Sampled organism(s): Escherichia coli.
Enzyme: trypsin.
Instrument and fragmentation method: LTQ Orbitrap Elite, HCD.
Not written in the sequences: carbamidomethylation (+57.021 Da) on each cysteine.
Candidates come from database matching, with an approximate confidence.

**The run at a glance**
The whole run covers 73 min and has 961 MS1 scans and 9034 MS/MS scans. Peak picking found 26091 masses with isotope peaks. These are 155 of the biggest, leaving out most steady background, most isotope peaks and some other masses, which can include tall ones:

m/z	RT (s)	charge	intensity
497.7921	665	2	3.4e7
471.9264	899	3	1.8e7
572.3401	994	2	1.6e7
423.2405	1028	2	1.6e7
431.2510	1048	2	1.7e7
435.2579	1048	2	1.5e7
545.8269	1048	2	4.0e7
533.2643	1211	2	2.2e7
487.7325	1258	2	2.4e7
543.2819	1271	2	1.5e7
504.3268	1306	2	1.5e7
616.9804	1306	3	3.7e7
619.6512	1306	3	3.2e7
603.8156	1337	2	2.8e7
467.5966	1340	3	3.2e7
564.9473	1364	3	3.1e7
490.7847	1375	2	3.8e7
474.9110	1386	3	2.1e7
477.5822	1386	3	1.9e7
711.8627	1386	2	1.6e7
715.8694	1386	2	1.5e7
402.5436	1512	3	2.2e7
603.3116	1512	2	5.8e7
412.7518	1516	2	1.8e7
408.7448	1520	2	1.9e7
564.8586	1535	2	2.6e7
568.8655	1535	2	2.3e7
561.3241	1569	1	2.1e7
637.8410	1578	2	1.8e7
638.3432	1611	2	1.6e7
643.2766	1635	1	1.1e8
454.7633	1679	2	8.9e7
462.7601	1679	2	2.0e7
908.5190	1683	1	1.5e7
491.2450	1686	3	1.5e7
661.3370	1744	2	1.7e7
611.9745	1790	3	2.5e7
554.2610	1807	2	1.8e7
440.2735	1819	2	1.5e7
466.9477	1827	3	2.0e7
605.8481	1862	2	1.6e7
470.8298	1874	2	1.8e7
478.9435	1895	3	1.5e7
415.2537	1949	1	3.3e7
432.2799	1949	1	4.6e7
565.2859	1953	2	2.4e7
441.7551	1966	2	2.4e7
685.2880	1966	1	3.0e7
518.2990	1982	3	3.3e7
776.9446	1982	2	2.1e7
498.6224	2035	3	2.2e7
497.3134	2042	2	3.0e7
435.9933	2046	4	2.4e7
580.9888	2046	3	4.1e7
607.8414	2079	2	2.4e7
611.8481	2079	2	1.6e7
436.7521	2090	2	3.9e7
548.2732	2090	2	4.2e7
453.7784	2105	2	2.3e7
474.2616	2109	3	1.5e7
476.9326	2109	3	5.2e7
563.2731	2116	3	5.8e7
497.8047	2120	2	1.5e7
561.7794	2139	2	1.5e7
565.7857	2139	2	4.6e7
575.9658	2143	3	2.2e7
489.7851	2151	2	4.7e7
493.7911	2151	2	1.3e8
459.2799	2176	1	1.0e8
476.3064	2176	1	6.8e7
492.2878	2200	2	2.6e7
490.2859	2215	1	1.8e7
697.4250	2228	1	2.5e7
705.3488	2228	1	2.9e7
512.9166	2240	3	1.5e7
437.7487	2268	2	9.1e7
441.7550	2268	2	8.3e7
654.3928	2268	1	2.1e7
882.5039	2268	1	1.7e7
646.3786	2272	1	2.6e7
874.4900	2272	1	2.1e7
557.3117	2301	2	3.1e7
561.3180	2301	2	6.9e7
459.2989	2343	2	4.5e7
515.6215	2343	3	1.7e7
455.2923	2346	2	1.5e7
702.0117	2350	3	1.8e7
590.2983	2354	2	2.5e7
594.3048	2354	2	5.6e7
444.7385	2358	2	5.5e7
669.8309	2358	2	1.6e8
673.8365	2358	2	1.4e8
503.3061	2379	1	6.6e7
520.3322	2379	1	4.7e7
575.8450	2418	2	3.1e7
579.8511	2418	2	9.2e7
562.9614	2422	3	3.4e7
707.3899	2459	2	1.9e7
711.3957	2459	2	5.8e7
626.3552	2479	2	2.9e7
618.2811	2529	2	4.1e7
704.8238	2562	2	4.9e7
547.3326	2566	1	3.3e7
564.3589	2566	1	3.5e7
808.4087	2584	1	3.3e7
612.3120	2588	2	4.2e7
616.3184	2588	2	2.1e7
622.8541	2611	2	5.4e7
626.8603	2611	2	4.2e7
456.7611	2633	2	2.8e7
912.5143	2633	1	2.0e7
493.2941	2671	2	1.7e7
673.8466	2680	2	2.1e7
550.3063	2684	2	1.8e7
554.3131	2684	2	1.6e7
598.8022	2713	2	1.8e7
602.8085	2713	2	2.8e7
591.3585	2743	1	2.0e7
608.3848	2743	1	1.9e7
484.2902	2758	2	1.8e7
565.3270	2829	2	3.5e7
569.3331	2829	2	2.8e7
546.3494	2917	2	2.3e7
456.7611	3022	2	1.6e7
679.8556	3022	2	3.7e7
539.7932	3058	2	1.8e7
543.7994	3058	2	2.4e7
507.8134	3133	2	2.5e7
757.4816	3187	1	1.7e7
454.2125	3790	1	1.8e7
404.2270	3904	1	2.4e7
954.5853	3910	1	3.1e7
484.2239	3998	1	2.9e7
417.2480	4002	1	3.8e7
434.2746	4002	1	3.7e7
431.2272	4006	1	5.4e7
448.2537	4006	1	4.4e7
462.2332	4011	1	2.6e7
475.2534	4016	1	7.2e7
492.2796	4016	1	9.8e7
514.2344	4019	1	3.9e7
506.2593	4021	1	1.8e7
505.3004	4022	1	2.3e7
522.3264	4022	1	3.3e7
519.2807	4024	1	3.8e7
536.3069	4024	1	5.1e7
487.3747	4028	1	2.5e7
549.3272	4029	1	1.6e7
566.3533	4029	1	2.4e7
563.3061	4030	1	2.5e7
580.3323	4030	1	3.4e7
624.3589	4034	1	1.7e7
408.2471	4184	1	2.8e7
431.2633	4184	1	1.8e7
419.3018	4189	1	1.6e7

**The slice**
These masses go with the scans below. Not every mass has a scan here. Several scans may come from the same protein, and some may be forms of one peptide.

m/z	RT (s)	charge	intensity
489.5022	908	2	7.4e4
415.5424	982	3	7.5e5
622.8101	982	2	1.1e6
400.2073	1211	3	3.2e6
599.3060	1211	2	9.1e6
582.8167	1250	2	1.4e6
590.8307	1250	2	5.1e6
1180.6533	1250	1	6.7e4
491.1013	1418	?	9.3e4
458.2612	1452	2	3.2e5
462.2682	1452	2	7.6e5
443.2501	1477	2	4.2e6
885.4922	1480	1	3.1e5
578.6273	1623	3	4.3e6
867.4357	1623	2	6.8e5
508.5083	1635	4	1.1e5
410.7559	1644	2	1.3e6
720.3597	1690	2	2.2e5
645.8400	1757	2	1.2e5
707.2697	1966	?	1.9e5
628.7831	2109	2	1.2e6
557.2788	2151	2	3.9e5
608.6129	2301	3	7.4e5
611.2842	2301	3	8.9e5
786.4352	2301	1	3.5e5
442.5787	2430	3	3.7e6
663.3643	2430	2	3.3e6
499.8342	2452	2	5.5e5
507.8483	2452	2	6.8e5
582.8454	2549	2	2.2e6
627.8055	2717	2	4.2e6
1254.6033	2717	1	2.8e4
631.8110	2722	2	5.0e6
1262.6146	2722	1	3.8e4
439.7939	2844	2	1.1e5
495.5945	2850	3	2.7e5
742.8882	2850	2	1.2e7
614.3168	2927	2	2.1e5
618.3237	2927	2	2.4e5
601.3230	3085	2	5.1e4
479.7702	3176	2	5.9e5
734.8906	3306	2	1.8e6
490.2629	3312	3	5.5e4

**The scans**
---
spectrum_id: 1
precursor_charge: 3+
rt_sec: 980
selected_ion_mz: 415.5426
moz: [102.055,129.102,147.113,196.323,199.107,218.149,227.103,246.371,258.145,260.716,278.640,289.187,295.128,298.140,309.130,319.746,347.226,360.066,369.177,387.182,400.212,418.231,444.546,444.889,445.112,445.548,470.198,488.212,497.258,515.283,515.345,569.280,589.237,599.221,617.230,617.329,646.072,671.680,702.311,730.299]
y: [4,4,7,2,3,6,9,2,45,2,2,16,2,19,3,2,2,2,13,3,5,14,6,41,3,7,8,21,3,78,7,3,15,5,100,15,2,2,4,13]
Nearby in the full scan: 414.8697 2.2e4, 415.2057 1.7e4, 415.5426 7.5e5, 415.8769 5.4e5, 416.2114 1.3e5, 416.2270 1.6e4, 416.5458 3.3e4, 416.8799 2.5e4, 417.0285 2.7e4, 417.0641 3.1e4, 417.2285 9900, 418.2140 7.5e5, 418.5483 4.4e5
Plausible peptides:
* ERSDEIPEAAK: 99%
Protein: Met repressor (metJ, P0A8U8)
Peak annotations: a1 102.055, y1-H2O 129.102, y1 147.113, int. PE-CO 199.107, y2 218.149, int. PE 227.103, y5(2+) 258.145, y3 289.187, int. PEA 298.140, b5(2+) 309.130, int. PEAA 369.177, y4 418.231, b4-H2O 470.198, b4 488.212, y5 515.283

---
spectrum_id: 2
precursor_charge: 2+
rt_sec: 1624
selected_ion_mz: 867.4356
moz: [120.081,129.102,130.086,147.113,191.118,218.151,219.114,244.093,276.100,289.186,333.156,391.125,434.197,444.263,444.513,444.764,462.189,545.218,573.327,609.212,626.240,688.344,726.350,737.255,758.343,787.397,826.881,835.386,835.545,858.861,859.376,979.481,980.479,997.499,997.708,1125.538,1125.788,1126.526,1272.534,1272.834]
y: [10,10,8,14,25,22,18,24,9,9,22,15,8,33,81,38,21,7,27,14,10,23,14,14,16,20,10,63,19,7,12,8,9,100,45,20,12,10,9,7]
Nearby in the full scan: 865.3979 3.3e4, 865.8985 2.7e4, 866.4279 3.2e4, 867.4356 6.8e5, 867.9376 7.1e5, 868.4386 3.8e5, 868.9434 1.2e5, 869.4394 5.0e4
Plausible peptides:
* AFNEM(+15.99)QPIVDRQAAK: 99%
Protein: Small ribosomal subunit protein bS20 (rpsT, P0A7U9)
Peak annotations: imm F 120.081, y1-H2O 129.102, y1-NH3 130.086, y1 147.113, a2 191.118, y2 218.151, b2 219.114, y3 289.186, b3 333.156, int. NEM(+15.99) 391.125, a4 434.197, b4 462.189, y5 573.327, b5 609.212

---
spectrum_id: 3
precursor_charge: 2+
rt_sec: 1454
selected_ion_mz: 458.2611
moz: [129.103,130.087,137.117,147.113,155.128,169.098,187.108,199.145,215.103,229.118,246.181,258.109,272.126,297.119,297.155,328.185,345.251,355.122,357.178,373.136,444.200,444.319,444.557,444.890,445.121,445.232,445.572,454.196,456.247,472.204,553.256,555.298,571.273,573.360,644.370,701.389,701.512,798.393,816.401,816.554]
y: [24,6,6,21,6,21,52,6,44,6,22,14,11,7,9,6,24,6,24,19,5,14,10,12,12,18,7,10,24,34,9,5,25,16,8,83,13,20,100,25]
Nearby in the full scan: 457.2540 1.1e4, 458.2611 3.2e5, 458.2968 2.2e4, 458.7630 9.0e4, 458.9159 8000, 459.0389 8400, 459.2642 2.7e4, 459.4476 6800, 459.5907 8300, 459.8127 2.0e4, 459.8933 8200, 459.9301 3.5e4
Plausible peptides:
* VDGAEVVVK: 99%
Protein: NAD(P)H dehydrogenase (quinone) (wrbA, P0A8G6) (or a close relative)
Peak annotations: y1-H2O 129.103, y1-NH3 130.087, y1 147.113, a2 187.108, b2 215.103, y2 246.181, int. GAE 258.109, b3 272.126, int. EVV 328.185, y3 345.251, int. GAEV 357.178, int. DGAE 373.136, y4 444.319, b5-H2O 454.196, b5 472.204, b6 571.273, y5 573.360

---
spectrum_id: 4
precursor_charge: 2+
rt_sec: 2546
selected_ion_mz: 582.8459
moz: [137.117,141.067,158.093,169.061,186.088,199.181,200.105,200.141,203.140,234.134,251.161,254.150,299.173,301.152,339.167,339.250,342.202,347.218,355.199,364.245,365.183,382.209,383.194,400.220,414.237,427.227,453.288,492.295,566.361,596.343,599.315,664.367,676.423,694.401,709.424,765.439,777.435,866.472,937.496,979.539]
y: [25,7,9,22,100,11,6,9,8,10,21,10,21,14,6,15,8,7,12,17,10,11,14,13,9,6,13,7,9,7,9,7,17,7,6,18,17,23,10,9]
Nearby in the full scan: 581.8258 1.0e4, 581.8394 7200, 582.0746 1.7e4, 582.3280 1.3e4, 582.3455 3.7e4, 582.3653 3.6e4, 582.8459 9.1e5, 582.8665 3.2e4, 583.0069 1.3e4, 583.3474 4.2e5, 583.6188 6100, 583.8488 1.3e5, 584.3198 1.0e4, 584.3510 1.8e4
Plausible peptides:
* ANLTAQINK(+8.01)LA: 99%
Protein: Small ribosomal subunit protein bS20 (rpsT, P0A7U9)
Peak annotations: a2 158.093, b2-NH3 169.061, b2 186.088, int. AQ 200.105, y2 203.140, int. NK(+8.01) 251.161, b3 299.173, int. TAQ 301.152, y3 339.250, int. INK(+8.01) 364.245, b4-H2O 382.209, b4-NH3 383.194, b4 400.220, int. LTAQ 414.237, int. AQIN 427.227, y4 453.288, b6 599.315

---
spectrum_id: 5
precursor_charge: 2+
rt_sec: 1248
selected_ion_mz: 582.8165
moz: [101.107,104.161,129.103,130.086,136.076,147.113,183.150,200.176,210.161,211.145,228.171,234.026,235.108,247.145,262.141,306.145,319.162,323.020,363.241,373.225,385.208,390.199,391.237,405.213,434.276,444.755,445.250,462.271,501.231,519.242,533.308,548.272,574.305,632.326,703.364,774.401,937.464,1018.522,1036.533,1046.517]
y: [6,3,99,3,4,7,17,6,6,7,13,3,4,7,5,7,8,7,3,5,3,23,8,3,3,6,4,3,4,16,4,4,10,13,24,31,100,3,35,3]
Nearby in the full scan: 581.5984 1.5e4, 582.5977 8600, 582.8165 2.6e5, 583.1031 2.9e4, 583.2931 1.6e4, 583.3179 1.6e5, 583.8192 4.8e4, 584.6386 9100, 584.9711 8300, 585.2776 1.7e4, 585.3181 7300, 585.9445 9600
Plausible peptides:
* KVYAAIEAGDK: 99%
Protein: Small ribosomal subunit protein bS20 (rpsT, P0A7U9)
Peak annotations: a1 101.107, y1-H2O 129.103, y1-NH3 130.086, imm Y 136.076, y1 147.113, a2 200.176, b2-H2O 210.161, b2-NH3 211.145, b2 228.171, int. YA 235.108, y2 262.141, int. YAA 306.145, y3 319.162, a3 363.241, b3-H2O 373.225, int. AAIE 385.208, y4 390.199, b3 391.237, int. VYAA 405.213, a4 434.276, b4-NH3 445.250, b4 462.271, y5-H2O 501.231, y5 519.242, b5 533.308, precursor-NH3(2+) 574.305, y6 632.326, y7 703.364, y8 774.401, y9 937.464, b10 1018.522, y10 1036.533

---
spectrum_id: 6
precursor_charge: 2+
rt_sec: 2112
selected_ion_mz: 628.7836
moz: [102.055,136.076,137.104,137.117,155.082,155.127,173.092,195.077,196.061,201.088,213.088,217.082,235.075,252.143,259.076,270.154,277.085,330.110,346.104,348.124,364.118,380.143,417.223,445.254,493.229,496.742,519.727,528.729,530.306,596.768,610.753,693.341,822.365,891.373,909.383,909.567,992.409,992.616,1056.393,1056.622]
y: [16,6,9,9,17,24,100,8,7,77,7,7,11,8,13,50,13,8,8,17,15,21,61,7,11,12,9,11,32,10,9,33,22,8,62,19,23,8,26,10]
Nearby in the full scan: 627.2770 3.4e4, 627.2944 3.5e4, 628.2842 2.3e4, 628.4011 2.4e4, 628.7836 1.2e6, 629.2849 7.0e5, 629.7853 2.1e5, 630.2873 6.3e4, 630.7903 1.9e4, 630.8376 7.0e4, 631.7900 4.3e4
Plausible peptides:
* AEM(+15.99)SEYLFDK(+8.01): 99%
Protein: Integration host factor subunit alpha (ihfA, P0A6X9)
Peak annotations: imm E 102.055, imm Y 136.076, y1-H2O 137.117, y1 155.127, a2 173.092, b2 201.088, int. SE 217.082, int. M(+15.99)S 235.075, y2-H2O 252.143, int. EM(+15.99)-H2O 259.076, y2 270.154, int. EM(+15.99) 277.085, b3-H2O 330.110, int. EM(+15.99)S-H2O 346.104, b3 348.124, int. EM(+15.99)S 364.118, int. SEY 380.143, y3 417.223, int. SEYL 493.229, y4 530.306

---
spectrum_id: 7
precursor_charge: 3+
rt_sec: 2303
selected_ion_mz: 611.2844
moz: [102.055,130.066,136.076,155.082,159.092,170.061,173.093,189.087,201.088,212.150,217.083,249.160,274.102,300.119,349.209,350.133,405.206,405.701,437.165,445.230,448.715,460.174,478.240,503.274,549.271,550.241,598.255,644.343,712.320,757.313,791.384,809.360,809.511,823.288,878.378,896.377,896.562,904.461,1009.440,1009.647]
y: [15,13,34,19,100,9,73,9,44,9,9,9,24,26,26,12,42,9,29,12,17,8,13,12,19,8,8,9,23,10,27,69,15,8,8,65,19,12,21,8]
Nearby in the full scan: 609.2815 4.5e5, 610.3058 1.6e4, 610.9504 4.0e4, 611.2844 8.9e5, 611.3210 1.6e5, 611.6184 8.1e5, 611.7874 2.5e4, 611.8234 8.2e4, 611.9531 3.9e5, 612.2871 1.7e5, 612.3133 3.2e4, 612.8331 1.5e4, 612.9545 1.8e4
Plausible peptides:
* AEWSGEYISPYAEHGK(+8.01): 90%
Protein: Met repressor (metJ, P0A8U8)
Peak annotations: imm E 102.055, imm Y 136.076, imm W 159.092, a2 173.093, b2 201.088, y2 212.150, int. SGE 274.102, y3 349.209, int. GEY 350.133, y7(2+) 405.206, y7(2+)+i 405.701, int. SGEY 437.165, y8(2+) 448.715, int. PYAEH 598.255, y7-H2O 791.384

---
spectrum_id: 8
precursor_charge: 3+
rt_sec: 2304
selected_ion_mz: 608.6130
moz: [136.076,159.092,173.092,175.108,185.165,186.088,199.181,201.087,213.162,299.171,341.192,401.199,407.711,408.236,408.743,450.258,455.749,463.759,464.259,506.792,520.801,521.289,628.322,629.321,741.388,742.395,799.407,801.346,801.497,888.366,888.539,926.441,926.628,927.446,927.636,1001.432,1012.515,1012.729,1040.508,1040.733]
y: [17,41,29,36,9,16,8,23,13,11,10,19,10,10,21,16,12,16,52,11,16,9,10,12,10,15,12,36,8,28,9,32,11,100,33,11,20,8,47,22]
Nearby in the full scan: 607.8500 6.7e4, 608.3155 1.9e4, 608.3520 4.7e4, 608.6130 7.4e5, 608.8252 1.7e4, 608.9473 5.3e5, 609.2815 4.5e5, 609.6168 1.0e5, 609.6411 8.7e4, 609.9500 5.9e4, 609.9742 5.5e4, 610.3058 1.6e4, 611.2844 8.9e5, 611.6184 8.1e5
Relative to scan 7, this peptide measures about 8.01 Da lighter. The peaks in common include that scan's b2. Shifted by that mass, divided by the ion's charge: that scan's y3 to 341.192, y7(2+) to 401.199.
Plausible peptides:
* AEWSGEYISPYAEHGK: 60%
Protein: Met repressor (metJ, P0A8U8), if the peptide is right
Peak annotations: imm Y 136.076, imm W 159.092, a2 173.092, b2 201.087, y3 341.192, y7(2+) 401.199

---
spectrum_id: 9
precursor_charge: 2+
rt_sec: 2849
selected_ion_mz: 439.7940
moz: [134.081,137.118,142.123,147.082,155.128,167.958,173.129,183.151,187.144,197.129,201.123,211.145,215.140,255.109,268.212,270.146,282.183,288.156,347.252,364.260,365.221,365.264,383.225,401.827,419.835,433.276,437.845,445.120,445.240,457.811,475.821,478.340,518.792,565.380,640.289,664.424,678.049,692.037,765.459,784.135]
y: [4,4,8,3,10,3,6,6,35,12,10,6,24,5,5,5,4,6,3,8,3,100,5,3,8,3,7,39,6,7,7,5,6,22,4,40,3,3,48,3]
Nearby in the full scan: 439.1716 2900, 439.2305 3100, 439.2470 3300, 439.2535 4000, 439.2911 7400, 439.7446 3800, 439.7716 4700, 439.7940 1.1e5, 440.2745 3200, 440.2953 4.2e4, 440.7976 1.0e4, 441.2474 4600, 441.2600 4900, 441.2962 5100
Plausible peptides:
* ITVSIPLK(+8.01): 99%
Protein: Met repressor (metJ, P0A8U8)
Peak annotations: y1-H2O 137.118, y1 155.128, int. TV-CO 173.129, int. IP-CO 183.151, a2 187.144, b2-H2O 197.129, int. TV 201.123, int. IP 211.145, b2 215.140, y2 268.212, int. TVS-H2O 270.146, int. TVS 288.156, y3-H2O 347.252, y3 365.264, b4-H2O 383.225, y4 478.340, y5 565.380

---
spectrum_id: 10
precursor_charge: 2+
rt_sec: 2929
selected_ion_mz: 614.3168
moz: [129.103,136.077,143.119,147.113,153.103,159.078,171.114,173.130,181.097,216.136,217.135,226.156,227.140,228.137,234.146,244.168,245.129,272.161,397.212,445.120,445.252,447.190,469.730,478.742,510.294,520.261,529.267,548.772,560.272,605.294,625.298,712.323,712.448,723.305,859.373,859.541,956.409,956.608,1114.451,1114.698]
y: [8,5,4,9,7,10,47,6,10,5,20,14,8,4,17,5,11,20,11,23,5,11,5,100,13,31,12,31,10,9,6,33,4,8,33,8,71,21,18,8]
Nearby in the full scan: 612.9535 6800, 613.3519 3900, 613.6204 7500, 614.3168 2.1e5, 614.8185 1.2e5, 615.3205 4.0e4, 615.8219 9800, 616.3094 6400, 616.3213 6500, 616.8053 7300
Plausible peptides:
* IGTPFSDLYSK: 99%
Protein: Uncharacterized protein YfeY (yfeY, P76537)
Peak annotations: y1-H2O 129.103, imm Y 136.077, a2 143.119, y1 147.113, b2-H2O 153.103, int. GT 159.078, b2 171.114, y2-H2O 216.136, int. PF-CO 217.135, y2 234.146, a3 244.168, int. PF 245.129, b3 272.161, y3 397.212, int. PFSD 447.190, y8(2+) 478.742, y4 510.294, y9-H2O(2+) 520.261, y9(2+) 529.267, y10-H2O(2+) 548.772, int. PFSDL 560.272

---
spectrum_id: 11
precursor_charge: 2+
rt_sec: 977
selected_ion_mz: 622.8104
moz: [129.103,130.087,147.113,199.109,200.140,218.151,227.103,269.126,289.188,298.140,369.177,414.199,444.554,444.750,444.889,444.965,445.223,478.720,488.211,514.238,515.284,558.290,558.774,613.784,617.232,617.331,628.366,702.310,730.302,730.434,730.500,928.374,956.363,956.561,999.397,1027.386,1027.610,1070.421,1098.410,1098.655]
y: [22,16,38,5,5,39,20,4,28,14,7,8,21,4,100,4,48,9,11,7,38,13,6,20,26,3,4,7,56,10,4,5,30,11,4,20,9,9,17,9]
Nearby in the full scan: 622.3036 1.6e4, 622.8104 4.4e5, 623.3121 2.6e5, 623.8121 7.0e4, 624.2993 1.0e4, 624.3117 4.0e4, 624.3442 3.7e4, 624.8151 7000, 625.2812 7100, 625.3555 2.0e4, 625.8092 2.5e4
Same neutral mass as scan 1, in a different charge state and at about the same time. The peaks in common include scan 1's b4, y1, y2, y3 and y5.
Plausible peptides:
* ERSDEIPEAAK: 99%
Protein: Met repressor (metJ, P0A8U8)
Peak annotations: y1-H2O 129.103, y1-NH3 130.087, y1 147.113, y2-H2O 200.140, y2 218.151, b2-NH3 269.126, y3 289.188, int. PEA 298.140, int. PEAA 369.177, b7(2+) 414.199, b8(2+) 478.720, b4 488.211, b9(2+) 514.238, y5 515.284, y10(2+) 558.290, y6 628.366

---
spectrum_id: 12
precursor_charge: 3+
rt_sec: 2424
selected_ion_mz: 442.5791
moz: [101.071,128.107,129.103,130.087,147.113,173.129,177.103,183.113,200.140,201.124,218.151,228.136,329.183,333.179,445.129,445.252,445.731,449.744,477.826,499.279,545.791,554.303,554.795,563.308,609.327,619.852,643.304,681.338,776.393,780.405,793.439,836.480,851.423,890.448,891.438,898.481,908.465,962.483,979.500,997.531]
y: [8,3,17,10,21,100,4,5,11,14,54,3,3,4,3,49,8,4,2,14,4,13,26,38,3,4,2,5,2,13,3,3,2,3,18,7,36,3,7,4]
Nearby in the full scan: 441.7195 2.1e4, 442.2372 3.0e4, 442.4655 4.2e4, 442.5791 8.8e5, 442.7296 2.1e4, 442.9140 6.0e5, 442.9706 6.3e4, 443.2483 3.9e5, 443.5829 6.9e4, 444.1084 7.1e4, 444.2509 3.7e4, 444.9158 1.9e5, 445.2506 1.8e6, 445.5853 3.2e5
Plausible peptides:
* SLQVVRFYDAK: 99%
Protein: Protein CreA (creA, P0AE93)
Peak annotations: imm Q 101.071, y1-H2O 129.103, y1-NH3 130.087, y1 147.113, a2 173.129, b2-H2O 183.113, y2-H2O 200.140, b2 201.124, y2 218.151, int. QV 228.136, b3 329.183, y3 333.179, y7(2+) 449.744, y8(2+) 499.279, b9-H2O(2+) 545.791, y9-H2O(2+) 554.303, b9(2+) 554.795, y9(2+) 563.308, y10(2+) 619.852, y7 898.481

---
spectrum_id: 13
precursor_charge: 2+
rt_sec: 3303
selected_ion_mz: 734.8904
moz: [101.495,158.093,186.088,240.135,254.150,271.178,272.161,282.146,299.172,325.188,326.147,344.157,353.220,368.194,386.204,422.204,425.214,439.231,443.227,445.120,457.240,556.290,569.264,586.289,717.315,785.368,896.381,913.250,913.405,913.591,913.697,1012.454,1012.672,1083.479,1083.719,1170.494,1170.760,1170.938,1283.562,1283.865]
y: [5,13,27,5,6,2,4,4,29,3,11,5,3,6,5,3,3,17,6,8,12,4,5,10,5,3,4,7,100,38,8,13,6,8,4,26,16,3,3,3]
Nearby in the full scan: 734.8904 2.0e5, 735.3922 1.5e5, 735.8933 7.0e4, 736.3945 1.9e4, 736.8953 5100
Plausible peptides:
* NAISAVPVMPWRQ: 99%
Protein: Protein CreA (creA, P0AE93)
Peak annotations: a2 158.093, b2 186.088, int. AIS-H2O 254.150, a3 271.178, int. AIS 272.161, b3-NH3 282.146, b3 299.172, b4-H2O 368.194, b4 386.204, b5-H2O 439.231, b5 457.240

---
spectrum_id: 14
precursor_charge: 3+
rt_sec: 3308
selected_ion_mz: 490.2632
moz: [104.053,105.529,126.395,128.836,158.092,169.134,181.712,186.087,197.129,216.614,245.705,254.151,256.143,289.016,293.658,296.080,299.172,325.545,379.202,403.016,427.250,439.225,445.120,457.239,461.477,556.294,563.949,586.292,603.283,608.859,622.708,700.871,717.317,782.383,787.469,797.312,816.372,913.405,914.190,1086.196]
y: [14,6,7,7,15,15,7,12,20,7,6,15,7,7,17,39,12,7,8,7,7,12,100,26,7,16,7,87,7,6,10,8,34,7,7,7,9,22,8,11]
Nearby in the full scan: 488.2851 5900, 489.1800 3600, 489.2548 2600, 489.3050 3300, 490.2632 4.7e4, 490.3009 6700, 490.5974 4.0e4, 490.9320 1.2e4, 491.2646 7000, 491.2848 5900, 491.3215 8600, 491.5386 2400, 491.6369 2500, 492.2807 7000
Same neutral mass as scan 13, in a different charge state and at about the same time. The peaks in common include scan 13's b2, b3 and b5.
Plausible peptides:
* NAISAVPVMPWRQ: 90%
Protein: Protein CreA (creA, P0AE93)
Peak annotations: imm M 104.053, a2 158.092, b2 186.087, y4(2+) 293.658, b3 299.172, b5-H2O 439.225, b5 457.239

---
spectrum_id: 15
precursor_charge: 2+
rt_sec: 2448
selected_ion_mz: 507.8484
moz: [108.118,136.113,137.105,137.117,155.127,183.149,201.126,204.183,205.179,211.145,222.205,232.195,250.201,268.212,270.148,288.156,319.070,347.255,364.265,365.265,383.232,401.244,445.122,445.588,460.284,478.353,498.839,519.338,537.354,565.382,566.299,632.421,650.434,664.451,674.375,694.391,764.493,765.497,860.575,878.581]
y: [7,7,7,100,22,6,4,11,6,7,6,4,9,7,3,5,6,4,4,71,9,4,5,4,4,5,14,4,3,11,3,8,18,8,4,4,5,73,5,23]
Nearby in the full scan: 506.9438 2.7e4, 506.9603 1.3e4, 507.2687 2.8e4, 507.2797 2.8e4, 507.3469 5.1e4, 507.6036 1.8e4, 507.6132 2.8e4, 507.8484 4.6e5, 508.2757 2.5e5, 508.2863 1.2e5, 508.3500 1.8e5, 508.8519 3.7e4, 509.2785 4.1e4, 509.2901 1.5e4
Against scan 9, this peptide measures about 136.11 Da heavier. Shared peaks include scan 9's y1, y2, y3 and y5.
Plausible peptides:
* K(+8.01)ITVSIPLK(+8.01): 99%
Protein: Met repressor (metJ, P0A8U8)
Peak annotations: y1-H2O 137.117, y1 155.127, int. IP-CO 183.149, int. TV 201.126, int. IP 211.145, a2 222.205, b2 250.201, y2 268.212, int. TVS-H2O 270.148, int. TVS 288.156, y3-H2O 347.255, y3 365.265, int. ITVS 401.244, y4 478.353, b5-H2O 519.338, b5 537.354, y5 565.382, b6-H2O 632.421, b6 650.434, y6 664.451, y7 765.497, b8 860.575, y8 878.581

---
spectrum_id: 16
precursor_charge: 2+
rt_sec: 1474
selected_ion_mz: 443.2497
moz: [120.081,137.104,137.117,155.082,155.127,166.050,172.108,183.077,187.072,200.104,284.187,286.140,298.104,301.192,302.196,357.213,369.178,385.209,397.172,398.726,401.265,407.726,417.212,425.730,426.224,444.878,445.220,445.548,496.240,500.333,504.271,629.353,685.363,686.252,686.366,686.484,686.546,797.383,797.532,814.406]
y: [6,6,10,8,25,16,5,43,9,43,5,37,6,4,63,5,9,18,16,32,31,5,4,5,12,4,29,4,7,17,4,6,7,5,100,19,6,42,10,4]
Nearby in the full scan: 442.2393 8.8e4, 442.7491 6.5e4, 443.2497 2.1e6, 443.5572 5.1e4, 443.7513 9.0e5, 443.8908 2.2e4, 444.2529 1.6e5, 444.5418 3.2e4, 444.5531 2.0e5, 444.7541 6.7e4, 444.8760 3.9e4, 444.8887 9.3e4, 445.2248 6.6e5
Plausible peptides:
* AQGEVVFK(+8.01): 99%
Protein: Protein CreA (creA, P0AE93)
Peak annotations: imm F 120.081, y1-H2O 137.117, y1 155.127, a2 172.108, b2-NH3 183.077, int. GE 187.072, b2 200.104, y2-H2O 284.187, int. GEV 286.140, y2 302.196, int. GEVV 385.209, y7-H2O(2+) 398.726, y3 401.265, y4 500.333

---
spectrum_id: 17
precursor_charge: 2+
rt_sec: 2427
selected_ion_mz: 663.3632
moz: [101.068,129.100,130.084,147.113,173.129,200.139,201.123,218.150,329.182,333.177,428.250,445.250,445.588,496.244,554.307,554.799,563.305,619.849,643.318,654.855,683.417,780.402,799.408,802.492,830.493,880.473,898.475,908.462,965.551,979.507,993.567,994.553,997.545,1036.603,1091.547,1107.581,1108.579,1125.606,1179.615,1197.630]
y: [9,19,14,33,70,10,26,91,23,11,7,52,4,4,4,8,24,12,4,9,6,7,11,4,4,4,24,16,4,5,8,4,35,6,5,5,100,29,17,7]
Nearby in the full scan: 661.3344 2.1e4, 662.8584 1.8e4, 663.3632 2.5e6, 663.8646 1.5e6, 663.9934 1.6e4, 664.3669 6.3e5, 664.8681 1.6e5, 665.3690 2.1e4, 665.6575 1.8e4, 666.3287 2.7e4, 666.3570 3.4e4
The same neutral mass as scan 12, at another charge and at about the same time. Recurring here: that scan's b3, b9(2+), y1, y2, y3, y7, y9(2+) and y10(2+).
Plausible peptides:
* SLQVVRFYDAK: 99%
Protein: Protein CreA (creA, P0AE93)
Peak annotations: imm Q 101.068, y1-H2O 129.100, y1-NH3 130.084, y1 147.113, a2 173.129, y2-H2O 200.139, b2 201.123, y2 218.150, b3 329.182, y3 333.177, b4 428.250, y4 496.244, y9-H2O(2+) 554.307, b9(2+) 554.799, y9(2+) 563.305, y10(2+) 619.849, y5 643.318, precursor-NH3(2+) 654.855, b6 683.417, y6 799.408, a7 802.492, b7 830.493, y7-H2O 880.473, y7 898.475, y8 997.545, b9-NH3 1091.547, y9-H2O 1107.581, b9 1108.579, y9 1125.606, b10 1179.615

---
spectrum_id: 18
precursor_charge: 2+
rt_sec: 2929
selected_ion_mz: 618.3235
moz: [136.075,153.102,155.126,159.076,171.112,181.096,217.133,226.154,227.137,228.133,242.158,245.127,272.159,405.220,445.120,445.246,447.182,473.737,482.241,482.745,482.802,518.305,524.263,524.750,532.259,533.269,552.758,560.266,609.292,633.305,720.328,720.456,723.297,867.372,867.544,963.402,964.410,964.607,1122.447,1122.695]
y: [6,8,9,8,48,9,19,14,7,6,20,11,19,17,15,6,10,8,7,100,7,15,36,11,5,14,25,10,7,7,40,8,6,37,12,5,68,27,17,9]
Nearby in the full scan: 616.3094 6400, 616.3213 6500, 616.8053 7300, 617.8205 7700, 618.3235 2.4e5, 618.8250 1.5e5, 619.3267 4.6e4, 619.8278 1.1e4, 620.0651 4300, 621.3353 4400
Against scan 10, this peptide measures about 8.01 Da heavier. Shared peaks include that scan's b2 and b3. Shifted by that mass, divided by the ion's charge: that scan's y1 to 155.126, y2 to 242.158, y3 to 405.220, y4 to 518.305, y8(2+) to 482.745.
Plausible peptides:
* IGTPFSDLYSK(+8.01): 99%
Protein: Uncharacterized protein YfeY (yfeY, P76537)
Peak annotations: imm Y 136.075, b2-H2O 153.102, y1 155.126, int. GT 159.076, b2 171.112, int. PF-CO 217.133, y2 242.158, int. PF 245.127, b3 272.159, y3 405.220, int. PFSD 447.182, y8-H2O(2+) 473.737, y8(2+) 482.745, y4 518.305, y9-H2O(2+) 524.263, y9-NH3(2+) 524.750, y9(2+) 533.269, int. PFSDL 560.266

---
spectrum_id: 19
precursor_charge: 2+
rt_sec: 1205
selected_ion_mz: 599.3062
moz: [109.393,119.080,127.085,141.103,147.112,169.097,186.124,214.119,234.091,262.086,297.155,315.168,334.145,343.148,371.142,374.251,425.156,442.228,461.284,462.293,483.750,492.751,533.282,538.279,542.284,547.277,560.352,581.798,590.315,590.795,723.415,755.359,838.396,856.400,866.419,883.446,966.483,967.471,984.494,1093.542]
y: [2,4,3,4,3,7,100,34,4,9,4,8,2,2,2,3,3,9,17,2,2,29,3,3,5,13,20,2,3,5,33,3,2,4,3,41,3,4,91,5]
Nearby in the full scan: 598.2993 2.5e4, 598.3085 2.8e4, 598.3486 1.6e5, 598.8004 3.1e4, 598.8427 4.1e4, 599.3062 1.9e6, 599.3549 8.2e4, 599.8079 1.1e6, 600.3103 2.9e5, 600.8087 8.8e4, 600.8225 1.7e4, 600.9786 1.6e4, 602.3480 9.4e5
Plausible peptides:
* NVTCYVSRAK: 99%
Protein: Protein CreA (creA, P0AE93)
Peak annotations: y1 147.112, a2 186.124, b2 214.119, int. TC-CO 234.091, int. TC 262.086, b3-H2O 297.155, b3 315.168, y3 374.251, int. TCY 425.156, y7(2+) 442.228, y4 461.284, y4+i 462.293, y8-H2O(2+) 483.750, y8(2+) 492.751, y9-H2O(2+) 533.282, y9(2+) 542.284, y5 560.352, precursor-NH3(2+) 590.795, y6 723.415, y7-NH3 866.419, y7 883.446, y8-H2O 966.483, y8-NH3 967.471, y8 984.494

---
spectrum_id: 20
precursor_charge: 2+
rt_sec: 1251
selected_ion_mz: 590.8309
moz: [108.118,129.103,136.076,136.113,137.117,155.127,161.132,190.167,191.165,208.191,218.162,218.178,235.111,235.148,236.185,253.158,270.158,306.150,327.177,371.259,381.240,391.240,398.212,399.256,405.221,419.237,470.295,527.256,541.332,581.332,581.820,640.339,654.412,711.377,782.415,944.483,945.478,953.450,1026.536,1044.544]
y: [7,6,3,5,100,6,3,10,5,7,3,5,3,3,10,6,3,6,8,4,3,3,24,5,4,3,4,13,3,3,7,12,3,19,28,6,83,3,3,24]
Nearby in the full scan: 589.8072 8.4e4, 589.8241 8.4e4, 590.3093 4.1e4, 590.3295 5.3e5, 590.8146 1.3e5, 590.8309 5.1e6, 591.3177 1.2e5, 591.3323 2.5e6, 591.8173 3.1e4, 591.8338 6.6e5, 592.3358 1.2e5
Plausible peptides:
* K(+8.01)VYAAIEAGDK(+8.01): 99%
Protein: Small ribosomal subunit protein bS20 (rpsT, P0A7U9)
Peak annotations: imm Y 136.076, y1-H2O 137.117, y1 155.127, a2 208.191, b2-H2O 218.178, int. YA 235.111, b2 236.185, y2 270.158, int. YAA 306.150, y3 327.177, a3 371.259, b3-H2O 381.240, y4 398.212, b3 399.256, b8-NH3(2+) 419.237, y5 527.256, b5 541.332, precursor-H2O(2+) 581.820, y6 640.339, b6 654.412, y7 711.377, y8 782.415, y9 945.478, b10 1026.536, y10 1044.544

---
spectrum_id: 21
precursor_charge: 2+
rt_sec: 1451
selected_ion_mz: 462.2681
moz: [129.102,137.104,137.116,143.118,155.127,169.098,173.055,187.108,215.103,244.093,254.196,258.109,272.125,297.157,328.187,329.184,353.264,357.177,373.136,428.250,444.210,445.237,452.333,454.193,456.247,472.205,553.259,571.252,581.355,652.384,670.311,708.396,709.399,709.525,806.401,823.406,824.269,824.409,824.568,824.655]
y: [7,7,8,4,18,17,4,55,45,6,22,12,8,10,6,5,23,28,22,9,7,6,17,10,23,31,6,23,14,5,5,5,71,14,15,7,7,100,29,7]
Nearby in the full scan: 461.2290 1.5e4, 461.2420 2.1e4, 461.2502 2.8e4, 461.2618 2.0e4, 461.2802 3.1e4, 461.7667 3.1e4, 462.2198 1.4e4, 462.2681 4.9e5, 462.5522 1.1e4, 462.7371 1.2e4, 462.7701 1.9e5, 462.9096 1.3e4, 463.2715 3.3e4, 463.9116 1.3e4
Relative to scan 3, the neutral mass is about 8.01 Da heavier. Shared peaks include that scan's b2, b3 and b5. Shifted by that mass: that scan's y1 to 155.127, y2 to 254.196, y3 to 353.264, y4 to 452.333.
Plausible peptides:
* VDGAEVVVK(+8.01): 99%
Protein: NAD(P)H dehydrogenase (quinone) (wrbA, P0A8G6) (or a close relative)
Peak annotations: y1-H2O 137.116, y1 155.127, a2 187.108, b2 215.103, int. DGA 244.093, y2 254.196, int. GAE 258.109, b3 272.125, int. EVV 328.187, y3 353.264, int. GAEV 357.177, int. DGAE 373.136, a5 444.210, y4 452.333, b5-H2O 454.193, b5 472.205, b6-H2O 553.259

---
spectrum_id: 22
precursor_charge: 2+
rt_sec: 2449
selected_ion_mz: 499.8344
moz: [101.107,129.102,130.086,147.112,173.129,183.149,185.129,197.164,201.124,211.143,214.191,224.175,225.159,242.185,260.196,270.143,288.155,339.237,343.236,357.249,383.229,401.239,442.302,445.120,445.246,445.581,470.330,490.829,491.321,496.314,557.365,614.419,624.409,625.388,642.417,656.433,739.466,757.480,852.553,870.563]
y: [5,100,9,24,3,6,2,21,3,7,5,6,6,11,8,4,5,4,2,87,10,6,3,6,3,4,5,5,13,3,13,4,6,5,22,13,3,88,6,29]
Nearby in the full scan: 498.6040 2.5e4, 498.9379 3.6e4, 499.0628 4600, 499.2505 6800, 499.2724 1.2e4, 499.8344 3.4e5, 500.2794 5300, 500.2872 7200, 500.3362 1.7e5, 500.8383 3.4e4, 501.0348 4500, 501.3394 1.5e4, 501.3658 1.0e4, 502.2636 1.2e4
Plausible peptides:
* KITVSIPLK: 99%
Protein: Met repressor (metJ, P0A8U8)
Peak annotations: a1 101.107, y1-H2O 129.102, y1-NH3 130.086, y1 147.112, int. TV-CO 173.129, int. IP-CO 183.149, int. TV 201.124, int. IP 211.143, a2 214.191, b2-H2O 224.175, b2-NH3 225.159, b2 242.185, y2 260.196, int. TVS-H2O 270.143, int. TVS 288.155, y3-H2O 339.237, b3 343.236, y3 357.249, int. ITVS 401.239, b4 442.302, y4 470.330, precursor-H2O(2+) 490.829, precursor-NH3(2+) 491.321, y5 557.365, a6 614.419, b6-H2O 624.409, b6-NH3 625.388, b6 642.417, y6 656.433, b7 739.466, y7 757.480, b8 852.553, y8 870.563

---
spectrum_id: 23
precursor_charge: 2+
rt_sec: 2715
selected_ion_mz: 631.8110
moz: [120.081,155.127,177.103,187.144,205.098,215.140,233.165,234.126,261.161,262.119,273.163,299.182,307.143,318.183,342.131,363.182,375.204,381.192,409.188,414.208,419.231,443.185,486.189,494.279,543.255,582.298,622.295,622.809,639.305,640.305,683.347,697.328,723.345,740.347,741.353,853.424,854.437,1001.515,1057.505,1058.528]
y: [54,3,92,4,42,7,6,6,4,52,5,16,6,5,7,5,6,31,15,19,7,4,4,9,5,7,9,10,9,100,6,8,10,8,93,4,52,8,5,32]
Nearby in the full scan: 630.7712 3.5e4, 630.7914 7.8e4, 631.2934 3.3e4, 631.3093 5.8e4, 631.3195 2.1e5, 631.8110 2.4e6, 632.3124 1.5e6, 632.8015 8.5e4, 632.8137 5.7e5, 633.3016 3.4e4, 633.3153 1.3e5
Plausible peptides:
* GFGFITPEDGSK(+8.01): 99%
Protein: Cold shock-like protein CspE (cspE, P0A974)
Peak annotations: imm F 120.081, y1 155.127, a2 177.103, int. IT-CO 187.144, b2 205.098, int. IT 215.140, int. FI-CO 233.165, a3 234.126, int. FI 261.161, b3 262.119, y3 299.182, int. GFI 318.183, int. PED 342.131, a4 381.192, b4 409.188, y4 414.208, int. GFIT 419.231, int. TPED 443.185, int. PEDGS 486.189, y5 543.255, y6-H2O 622.295, precursor-H2O(2+) 622.809, y6 640.305, y7-H2O 723.345, y7 741.353, y8 854.437, y9 1001.515, y10 1058.528

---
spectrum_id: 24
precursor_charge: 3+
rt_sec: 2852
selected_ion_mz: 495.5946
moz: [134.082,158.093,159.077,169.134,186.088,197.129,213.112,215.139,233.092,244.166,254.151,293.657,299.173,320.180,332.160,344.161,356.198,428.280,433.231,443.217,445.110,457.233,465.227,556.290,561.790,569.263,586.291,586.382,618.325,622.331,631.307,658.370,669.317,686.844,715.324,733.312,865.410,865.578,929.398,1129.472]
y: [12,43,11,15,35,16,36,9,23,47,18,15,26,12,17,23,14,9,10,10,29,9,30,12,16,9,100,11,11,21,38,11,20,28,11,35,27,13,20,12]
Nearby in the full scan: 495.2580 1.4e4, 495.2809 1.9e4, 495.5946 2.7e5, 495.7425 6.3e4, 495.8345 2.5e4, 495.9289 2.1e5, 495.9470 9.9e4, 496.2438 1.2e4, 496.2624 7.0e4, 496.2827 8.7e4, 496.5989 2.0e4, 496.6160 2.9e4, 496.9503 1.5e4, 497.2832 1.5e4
Against scan 14, the neutral mass is about 15.99 Da heavier. Recurring here: scan 14's b2, b3, b5 and y4(2+).
Plausible peptides:
* NAISAVPVM(+15.99)PWRQ: 90%
Protein: Protein CreA (creA, P0AE93)
Peak annotations: a2 158.093, b2 186.088, y4(2+) 293.657, b3 299.173, int. PVM(+15.99) 344.161, y7-CH4SO(2+) 433.231, b5 457.233, y7(2+) 465.227, b6 556.290, y4-NH3 569.263, y4 586.291, y5 733.312

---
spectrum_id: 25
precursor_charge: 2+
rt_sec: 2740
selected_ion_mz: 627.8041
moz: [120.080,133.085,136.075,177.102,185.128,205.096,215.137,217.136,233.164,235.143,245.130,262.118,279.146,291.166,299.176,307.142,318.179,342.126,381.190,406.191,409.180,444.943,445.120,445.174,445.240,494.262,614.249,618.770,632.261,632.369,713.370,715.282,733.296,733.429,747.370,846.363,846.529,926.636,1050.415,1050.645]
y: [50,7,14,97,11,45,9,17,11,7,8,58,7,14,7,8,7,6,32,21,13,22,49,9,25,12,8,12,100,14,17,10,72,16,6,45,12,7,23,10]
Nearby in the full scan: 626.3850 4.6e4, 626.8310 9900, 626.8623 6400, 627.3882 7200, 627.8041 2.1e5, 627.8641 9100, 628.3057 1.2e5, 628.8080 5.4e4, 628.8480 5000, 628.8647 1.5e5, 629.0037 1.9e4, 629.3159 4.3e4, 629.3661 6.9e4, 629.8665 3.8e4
Relative to scan 23, this peptide measures about 8.01 Da lighter. Recurring here: scan 23's b2 and b3. Moved by the same mass: that scan's y3 to 291.166, y4 to 406.191.
Plausible peptides:
* GFGFITPEDGSK: 90%
Protein: Cold shock-like protein CspE (cspE, P0A974)
Peak annotations: imm F 120.080, a2 177.102, b2 205.096, b3 262.118, y3 291.166, int. GFI 318.179, int. PED 342.126, y4 406.191

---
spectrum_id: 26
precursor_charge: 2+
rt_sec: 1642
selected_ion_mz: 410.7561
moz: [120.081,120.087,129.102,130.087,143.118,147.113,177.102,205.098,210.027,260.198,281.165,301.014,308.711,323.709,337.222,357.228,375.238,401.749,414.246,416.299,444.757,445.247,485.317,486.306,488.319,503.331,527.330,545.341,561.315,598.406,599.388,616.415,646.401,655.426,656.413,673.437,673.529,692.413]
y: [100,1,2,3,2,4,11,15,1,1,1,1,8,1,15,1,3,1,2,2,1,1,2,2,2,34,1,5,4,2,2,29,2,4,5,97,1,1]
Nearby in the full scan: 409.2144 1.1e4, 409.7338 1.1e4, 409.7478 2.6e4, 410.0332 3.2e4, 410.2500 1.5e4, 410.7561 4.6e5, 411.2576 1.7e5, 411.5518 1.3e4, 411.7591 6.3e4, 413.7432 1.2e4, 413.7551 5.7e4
Plausible peptides:
* FGLSRIK: 99%
Protein: Small ribosomal subunit protein uS14 (rpsN, P0AG61)
Peak annotations: imm F 120.081, y1-H2O 129.102, y1-NH3 130.087, y1 147.113, a2 177.102, b2 205.098, y2 260.198, b5(2+) 281.165, y5(2+) 308.711, y6(2+) 337.222, int. LSR 357.228, precursor-H2O(2+) 401.749, int. GLSR 414.246, y3 416.299, y4-H2O 485.317, y4-NH3 486.306, y4 503.331, b5 561.315, y5-H2O 598.406, y5-NH3 599.388, y5 616.415, y6-H2O 655.426, y6 673.437

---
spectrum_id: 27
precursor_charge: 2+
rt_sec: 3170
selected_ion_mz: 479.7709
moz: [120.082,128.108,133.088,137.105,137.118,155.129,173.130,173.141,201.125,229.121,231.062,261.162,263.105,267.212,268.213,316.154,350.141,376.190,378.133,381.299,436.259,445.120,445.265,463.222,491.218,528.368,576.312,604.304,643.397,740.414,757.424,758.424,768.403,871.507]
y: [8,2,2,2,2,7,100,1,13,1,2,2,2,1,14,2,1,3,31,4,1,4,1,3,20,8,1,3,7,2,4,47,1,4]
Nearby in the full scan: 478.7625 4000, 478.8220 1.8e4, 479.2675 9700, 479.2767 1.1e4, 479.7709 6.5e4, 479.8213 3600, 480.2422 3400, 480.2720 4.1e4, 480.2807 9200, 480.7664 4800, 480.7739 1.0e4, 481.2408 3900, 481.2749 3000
Plausible peptides:
* SLDDFLIK(+8.01): 99%
Protein: DNA-binding protein H-NS (hns, P0ACG0)
Peak annotations: imm F 120.082, y1-H2O 137.118, y1 155.129, a2 173.130, b2 201.125, int. LD 229.121, int. DD 231.062, int. FL 261.162, int. DF 263.105, y2 268.213, b3 316.154, int. DFL 376.190, int. DDF 378.133, y3 381.299, y7(2+) 436.259, int. LDDF 491.218, y4 528.368, y5 643.397, y6-H2O 740.414, y6 758.424, y7 871.507

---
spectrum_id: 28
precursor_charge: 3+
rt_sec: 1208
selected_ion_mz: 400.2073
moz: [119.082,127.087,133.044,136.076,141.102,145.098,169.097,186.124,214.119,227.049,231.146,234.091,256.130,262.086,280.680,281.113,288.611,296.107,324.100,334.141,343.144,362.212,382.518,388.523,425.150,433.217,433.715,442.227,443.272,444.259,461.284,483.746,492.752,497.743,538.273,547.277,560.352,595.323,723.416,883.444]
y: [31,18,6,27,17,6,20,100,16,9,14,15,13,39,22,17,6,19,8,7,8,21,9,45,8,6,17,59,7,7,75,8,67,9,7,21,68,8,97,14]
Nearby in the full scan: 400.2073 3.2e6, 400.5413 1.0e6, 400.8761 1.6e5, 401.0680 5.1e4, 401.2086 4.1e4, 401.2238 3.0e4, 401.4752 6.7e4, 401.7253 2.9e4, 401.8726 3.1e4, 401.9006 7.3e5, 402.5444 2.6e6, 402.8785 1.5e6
Plausible peptides:
* NVTCYVSRAK selected as M+1: 99%
Protein: Protein CreA (creA, P0AE93)
Peak annotations: imm C(cam) 133.044, imm Y 136.076, a2 186.124, b2 214.119, y4(2+) 231.146, int. TC-CO 234.091, int. TC 262.086, y5(2+) 280.680, int. CY-CO 296.107, int. CY 324.100, y6(2+) 362.212, int. TCY 425.150, y7-H2O(2+) 433.217, y7-NH3(2+) 433.715, y7(2+) 442.227, y4-H2O 443.272, y4-NH3 444.259, y4 461.284, y8-H2O(2+) 483.746, y8(2+) 492.752, y5 560.352, y6 723.416, y7 883.444

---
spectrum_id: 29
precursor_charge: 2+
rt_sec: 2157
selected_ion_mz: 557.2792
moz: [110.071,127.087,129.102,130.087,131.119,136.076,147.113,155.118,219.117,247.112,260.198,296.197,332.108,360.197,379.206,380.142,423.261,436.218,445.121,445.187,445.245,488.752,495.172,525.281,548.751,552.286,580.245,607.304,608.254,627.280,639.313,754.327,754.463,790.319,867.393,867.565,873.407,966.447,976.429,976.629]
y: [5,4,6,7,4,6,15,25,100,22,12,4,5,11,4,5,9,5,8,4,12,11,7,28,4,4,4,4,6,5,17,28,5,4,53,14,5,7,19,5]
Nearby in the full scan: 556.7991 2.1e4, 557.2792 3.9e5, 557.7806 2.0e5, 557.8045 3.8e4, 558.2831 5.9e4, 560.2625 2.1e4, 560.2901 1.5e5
Plausible peptides:
* FVLM(+15.99)HHADK: 95%
Protein: Ferredoxin YfhL (yfhL, P52102)
Peak annotations: imm H 110.071, y1-H2O 129.102, y1-NH3 130.087, y1 147.113, int. VLM(+15.99) 360.197, precursor-CH4SO(2+) 525.281, precursor-NH3(2+) 548.751, y5 607.304, y6 754.327, y7 867.393, y8 966.447

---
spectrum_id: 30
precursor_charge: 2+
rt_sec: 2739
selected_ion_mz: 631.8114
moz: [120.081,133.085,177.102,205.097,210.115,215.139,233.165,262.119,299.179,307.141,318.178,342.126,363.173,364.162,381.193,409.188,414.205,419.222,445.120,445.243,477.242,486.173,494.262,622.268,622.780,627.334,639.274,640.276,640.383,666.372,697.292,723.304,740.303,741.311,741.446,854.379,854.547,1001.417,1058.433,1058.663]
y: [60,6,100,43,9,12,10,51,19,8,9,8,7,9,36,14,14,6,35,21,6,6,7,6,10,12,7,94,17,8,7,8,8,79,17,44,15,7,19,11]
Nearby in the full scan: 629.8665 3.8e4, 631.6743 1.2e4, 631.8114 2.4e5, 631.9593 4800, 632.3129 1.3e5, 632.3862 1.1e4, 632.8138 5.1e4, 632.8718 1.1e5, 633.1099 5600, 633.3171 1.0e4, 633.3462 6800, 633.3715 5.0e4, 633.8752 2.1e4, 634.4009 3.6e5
The same precursor as scan 23 and at about the same time. Recurring here: that scan's b2, b3, b4, y3 and y4.
Plausible peptides:
* GFGFITPEDGSK(+8.01): 90%
Protein: Cold shock-like protein CspE (cspE, P0A974)
Peak annotations: imm F 120.081, a2 177.102, b2 205.097, b3 262.119, y3 299.179, int. GFI 318.178, int. PED 342.126, a4 381.193, b4 409.188, y4 414.205

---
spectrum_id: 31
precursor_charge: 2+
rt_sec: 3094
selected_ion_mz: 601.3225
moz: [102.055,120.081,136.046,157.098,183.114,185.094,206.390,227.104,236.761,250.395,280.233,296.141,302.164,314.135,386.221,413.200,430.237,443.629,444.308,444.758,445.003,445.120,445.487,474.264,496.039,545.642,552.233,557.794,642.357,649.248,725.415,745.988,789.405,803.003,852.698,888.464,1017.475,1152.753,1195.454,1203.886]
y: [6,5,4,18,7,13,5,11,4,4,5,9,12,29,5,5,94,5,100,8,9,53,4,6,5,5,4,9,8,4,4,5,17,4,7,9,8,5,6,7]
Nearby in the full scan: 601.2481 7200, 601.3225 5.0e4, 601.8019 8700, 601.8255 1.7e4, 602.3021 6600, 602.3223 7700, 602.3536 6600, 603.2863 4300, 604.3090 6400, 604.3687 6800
Plausible peptides:
* SPEVFNLIM(+15.99)K(+8.01): 99%
Protein: Aldehyde reductase YahK (yahK, P75691)
Peak annotations: imm E 102.055, imm F 120.081, a2 157.098, b2 185.094, y2 302.164, b3 314.135, b4 413.200, y7(2+) 444.758, int. VFNL 474.264, y9(2+) 557.794, y5 642.357

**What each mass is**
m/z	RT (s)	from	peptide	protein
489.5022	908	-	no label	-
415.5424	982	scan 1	ERSDEIPEAAK	metJ
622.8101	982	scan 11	ERSDEIPEAAK	metJ
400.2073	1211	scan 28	NVTCYVSRAK selected as M+1	creA
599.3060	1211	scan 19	NVTCYVSRAK	creA
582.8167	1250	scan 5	KVYAAIEAGDK	rpsT
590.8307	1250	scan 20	K(+8.01)VYAAIEAGDK(+8.01)	rpsT
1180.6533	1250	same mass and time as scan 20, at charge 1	K(+8.01)VYAAIEAGDK(+8.01)	rpsT
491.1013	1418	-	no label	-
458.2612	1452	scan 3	VDGAEVVVK	wrbA (or a close relative)
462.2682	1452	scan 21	VDGAEVVVK(+8.01)	wrbA (or a close relative)
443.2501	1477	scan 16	AQGEVVFK(+8.01)	creA
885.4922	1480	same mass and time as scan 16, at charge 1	AQGEVVFK(+8.01)	creA
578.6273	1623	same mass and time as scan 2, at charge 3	AFNEM(+15.99)QPIVDRQAAK	rpsT
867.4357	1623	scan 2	AFNEM(+15.99)QPIVDRQAAK	rpsT
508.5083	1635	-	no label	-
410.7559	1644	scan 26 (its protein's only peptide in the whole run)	FGLSRIK	rpsN (rests on one peptide)
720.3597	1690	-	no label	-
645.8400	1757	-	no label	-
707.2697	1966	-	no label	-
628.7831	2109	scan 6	AEM(+15.99)SEYLFDK(+8.01)	ihfA
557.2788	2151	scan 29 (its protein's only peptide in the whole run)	FVLM(+15.99)HHADK	yfhL (rests on one peptide)
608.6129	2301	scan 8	AEWSGEYISPYAEHGK (uncertain)	metJ, if the peptide is right
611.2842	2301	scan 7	AEWSGEYISPYAEHGK(+8.01)	metJ
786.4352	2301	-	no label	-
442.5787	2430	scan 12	SLQVVRFYDAK	creA
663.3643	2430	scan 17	SLQVVRFYDAK	creA
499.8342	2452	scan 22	KITVSIPLK	metJ
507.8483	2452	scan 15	K(+8.01)ITVSIPLK(+8.01)	metJ
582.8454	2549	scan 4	ANLTAQINK(+8.01)LA	rpsT
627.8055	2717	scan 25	GFGFITPEDGSK	cspE
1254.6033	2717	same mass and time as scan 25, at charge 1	GFGFITPEDGSK	cspE
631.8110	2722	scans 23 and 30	GFGFITPEDGSK(+8.01)	cspE
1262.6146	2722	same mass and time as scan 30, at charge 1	GFGFITPEDGSK(+8.01)	cspE
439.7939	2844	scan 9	ITVSIPLK(+8.01)	metJ
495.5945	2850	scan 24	NAISAVPVM(+15.99)PWRQ	creA
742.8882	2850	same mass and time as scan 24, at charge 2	NAISAVPVM(+15.99)PWRQ	creA
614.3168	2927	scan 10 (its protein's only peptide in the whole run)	IGTPFSDLYSK	yfeY (rests on one peptide)
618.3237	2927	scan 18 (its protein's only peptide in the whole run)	IGTPFSDLYSK(+8.01)	yfeY (rests on one peptide)
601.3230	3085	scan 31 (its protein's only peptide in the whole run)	SPEVFNLIM(+15.99)K(+8.01)	yahK (rests on one peptide)
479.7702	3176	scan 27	SLDDFLIK(+8.01)	hns
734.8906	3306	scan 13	NAISAVPVMPWRQ	creA
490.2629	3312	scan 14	NAISAVPVMPWRQ	creA

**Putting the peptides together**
- Scans 1, 7, 9, 11, 15 and 22: 4 peptides of Met repressor (metJ, P0A8U8). These scans cover residues 2-17, 24-32 and 80-90 of its 105 residues. Scan 8 may belong here too.
- Scans 2, 4, 5 and 20: 3 peptides of Small ribosomal subunit protein bS20 (rpsT, P0A7U9). These scans cover residues 34-44, 50-64 and 77-87 of its 87 residues.
- Scans 12, 13, 14, 16, 17, 19, 24 and 28: 4 peptides of Protein CreA (creA, P0AE93). These scans cover residues 52-61, 99-106, 115-125 and 145-157 of its 157 residues.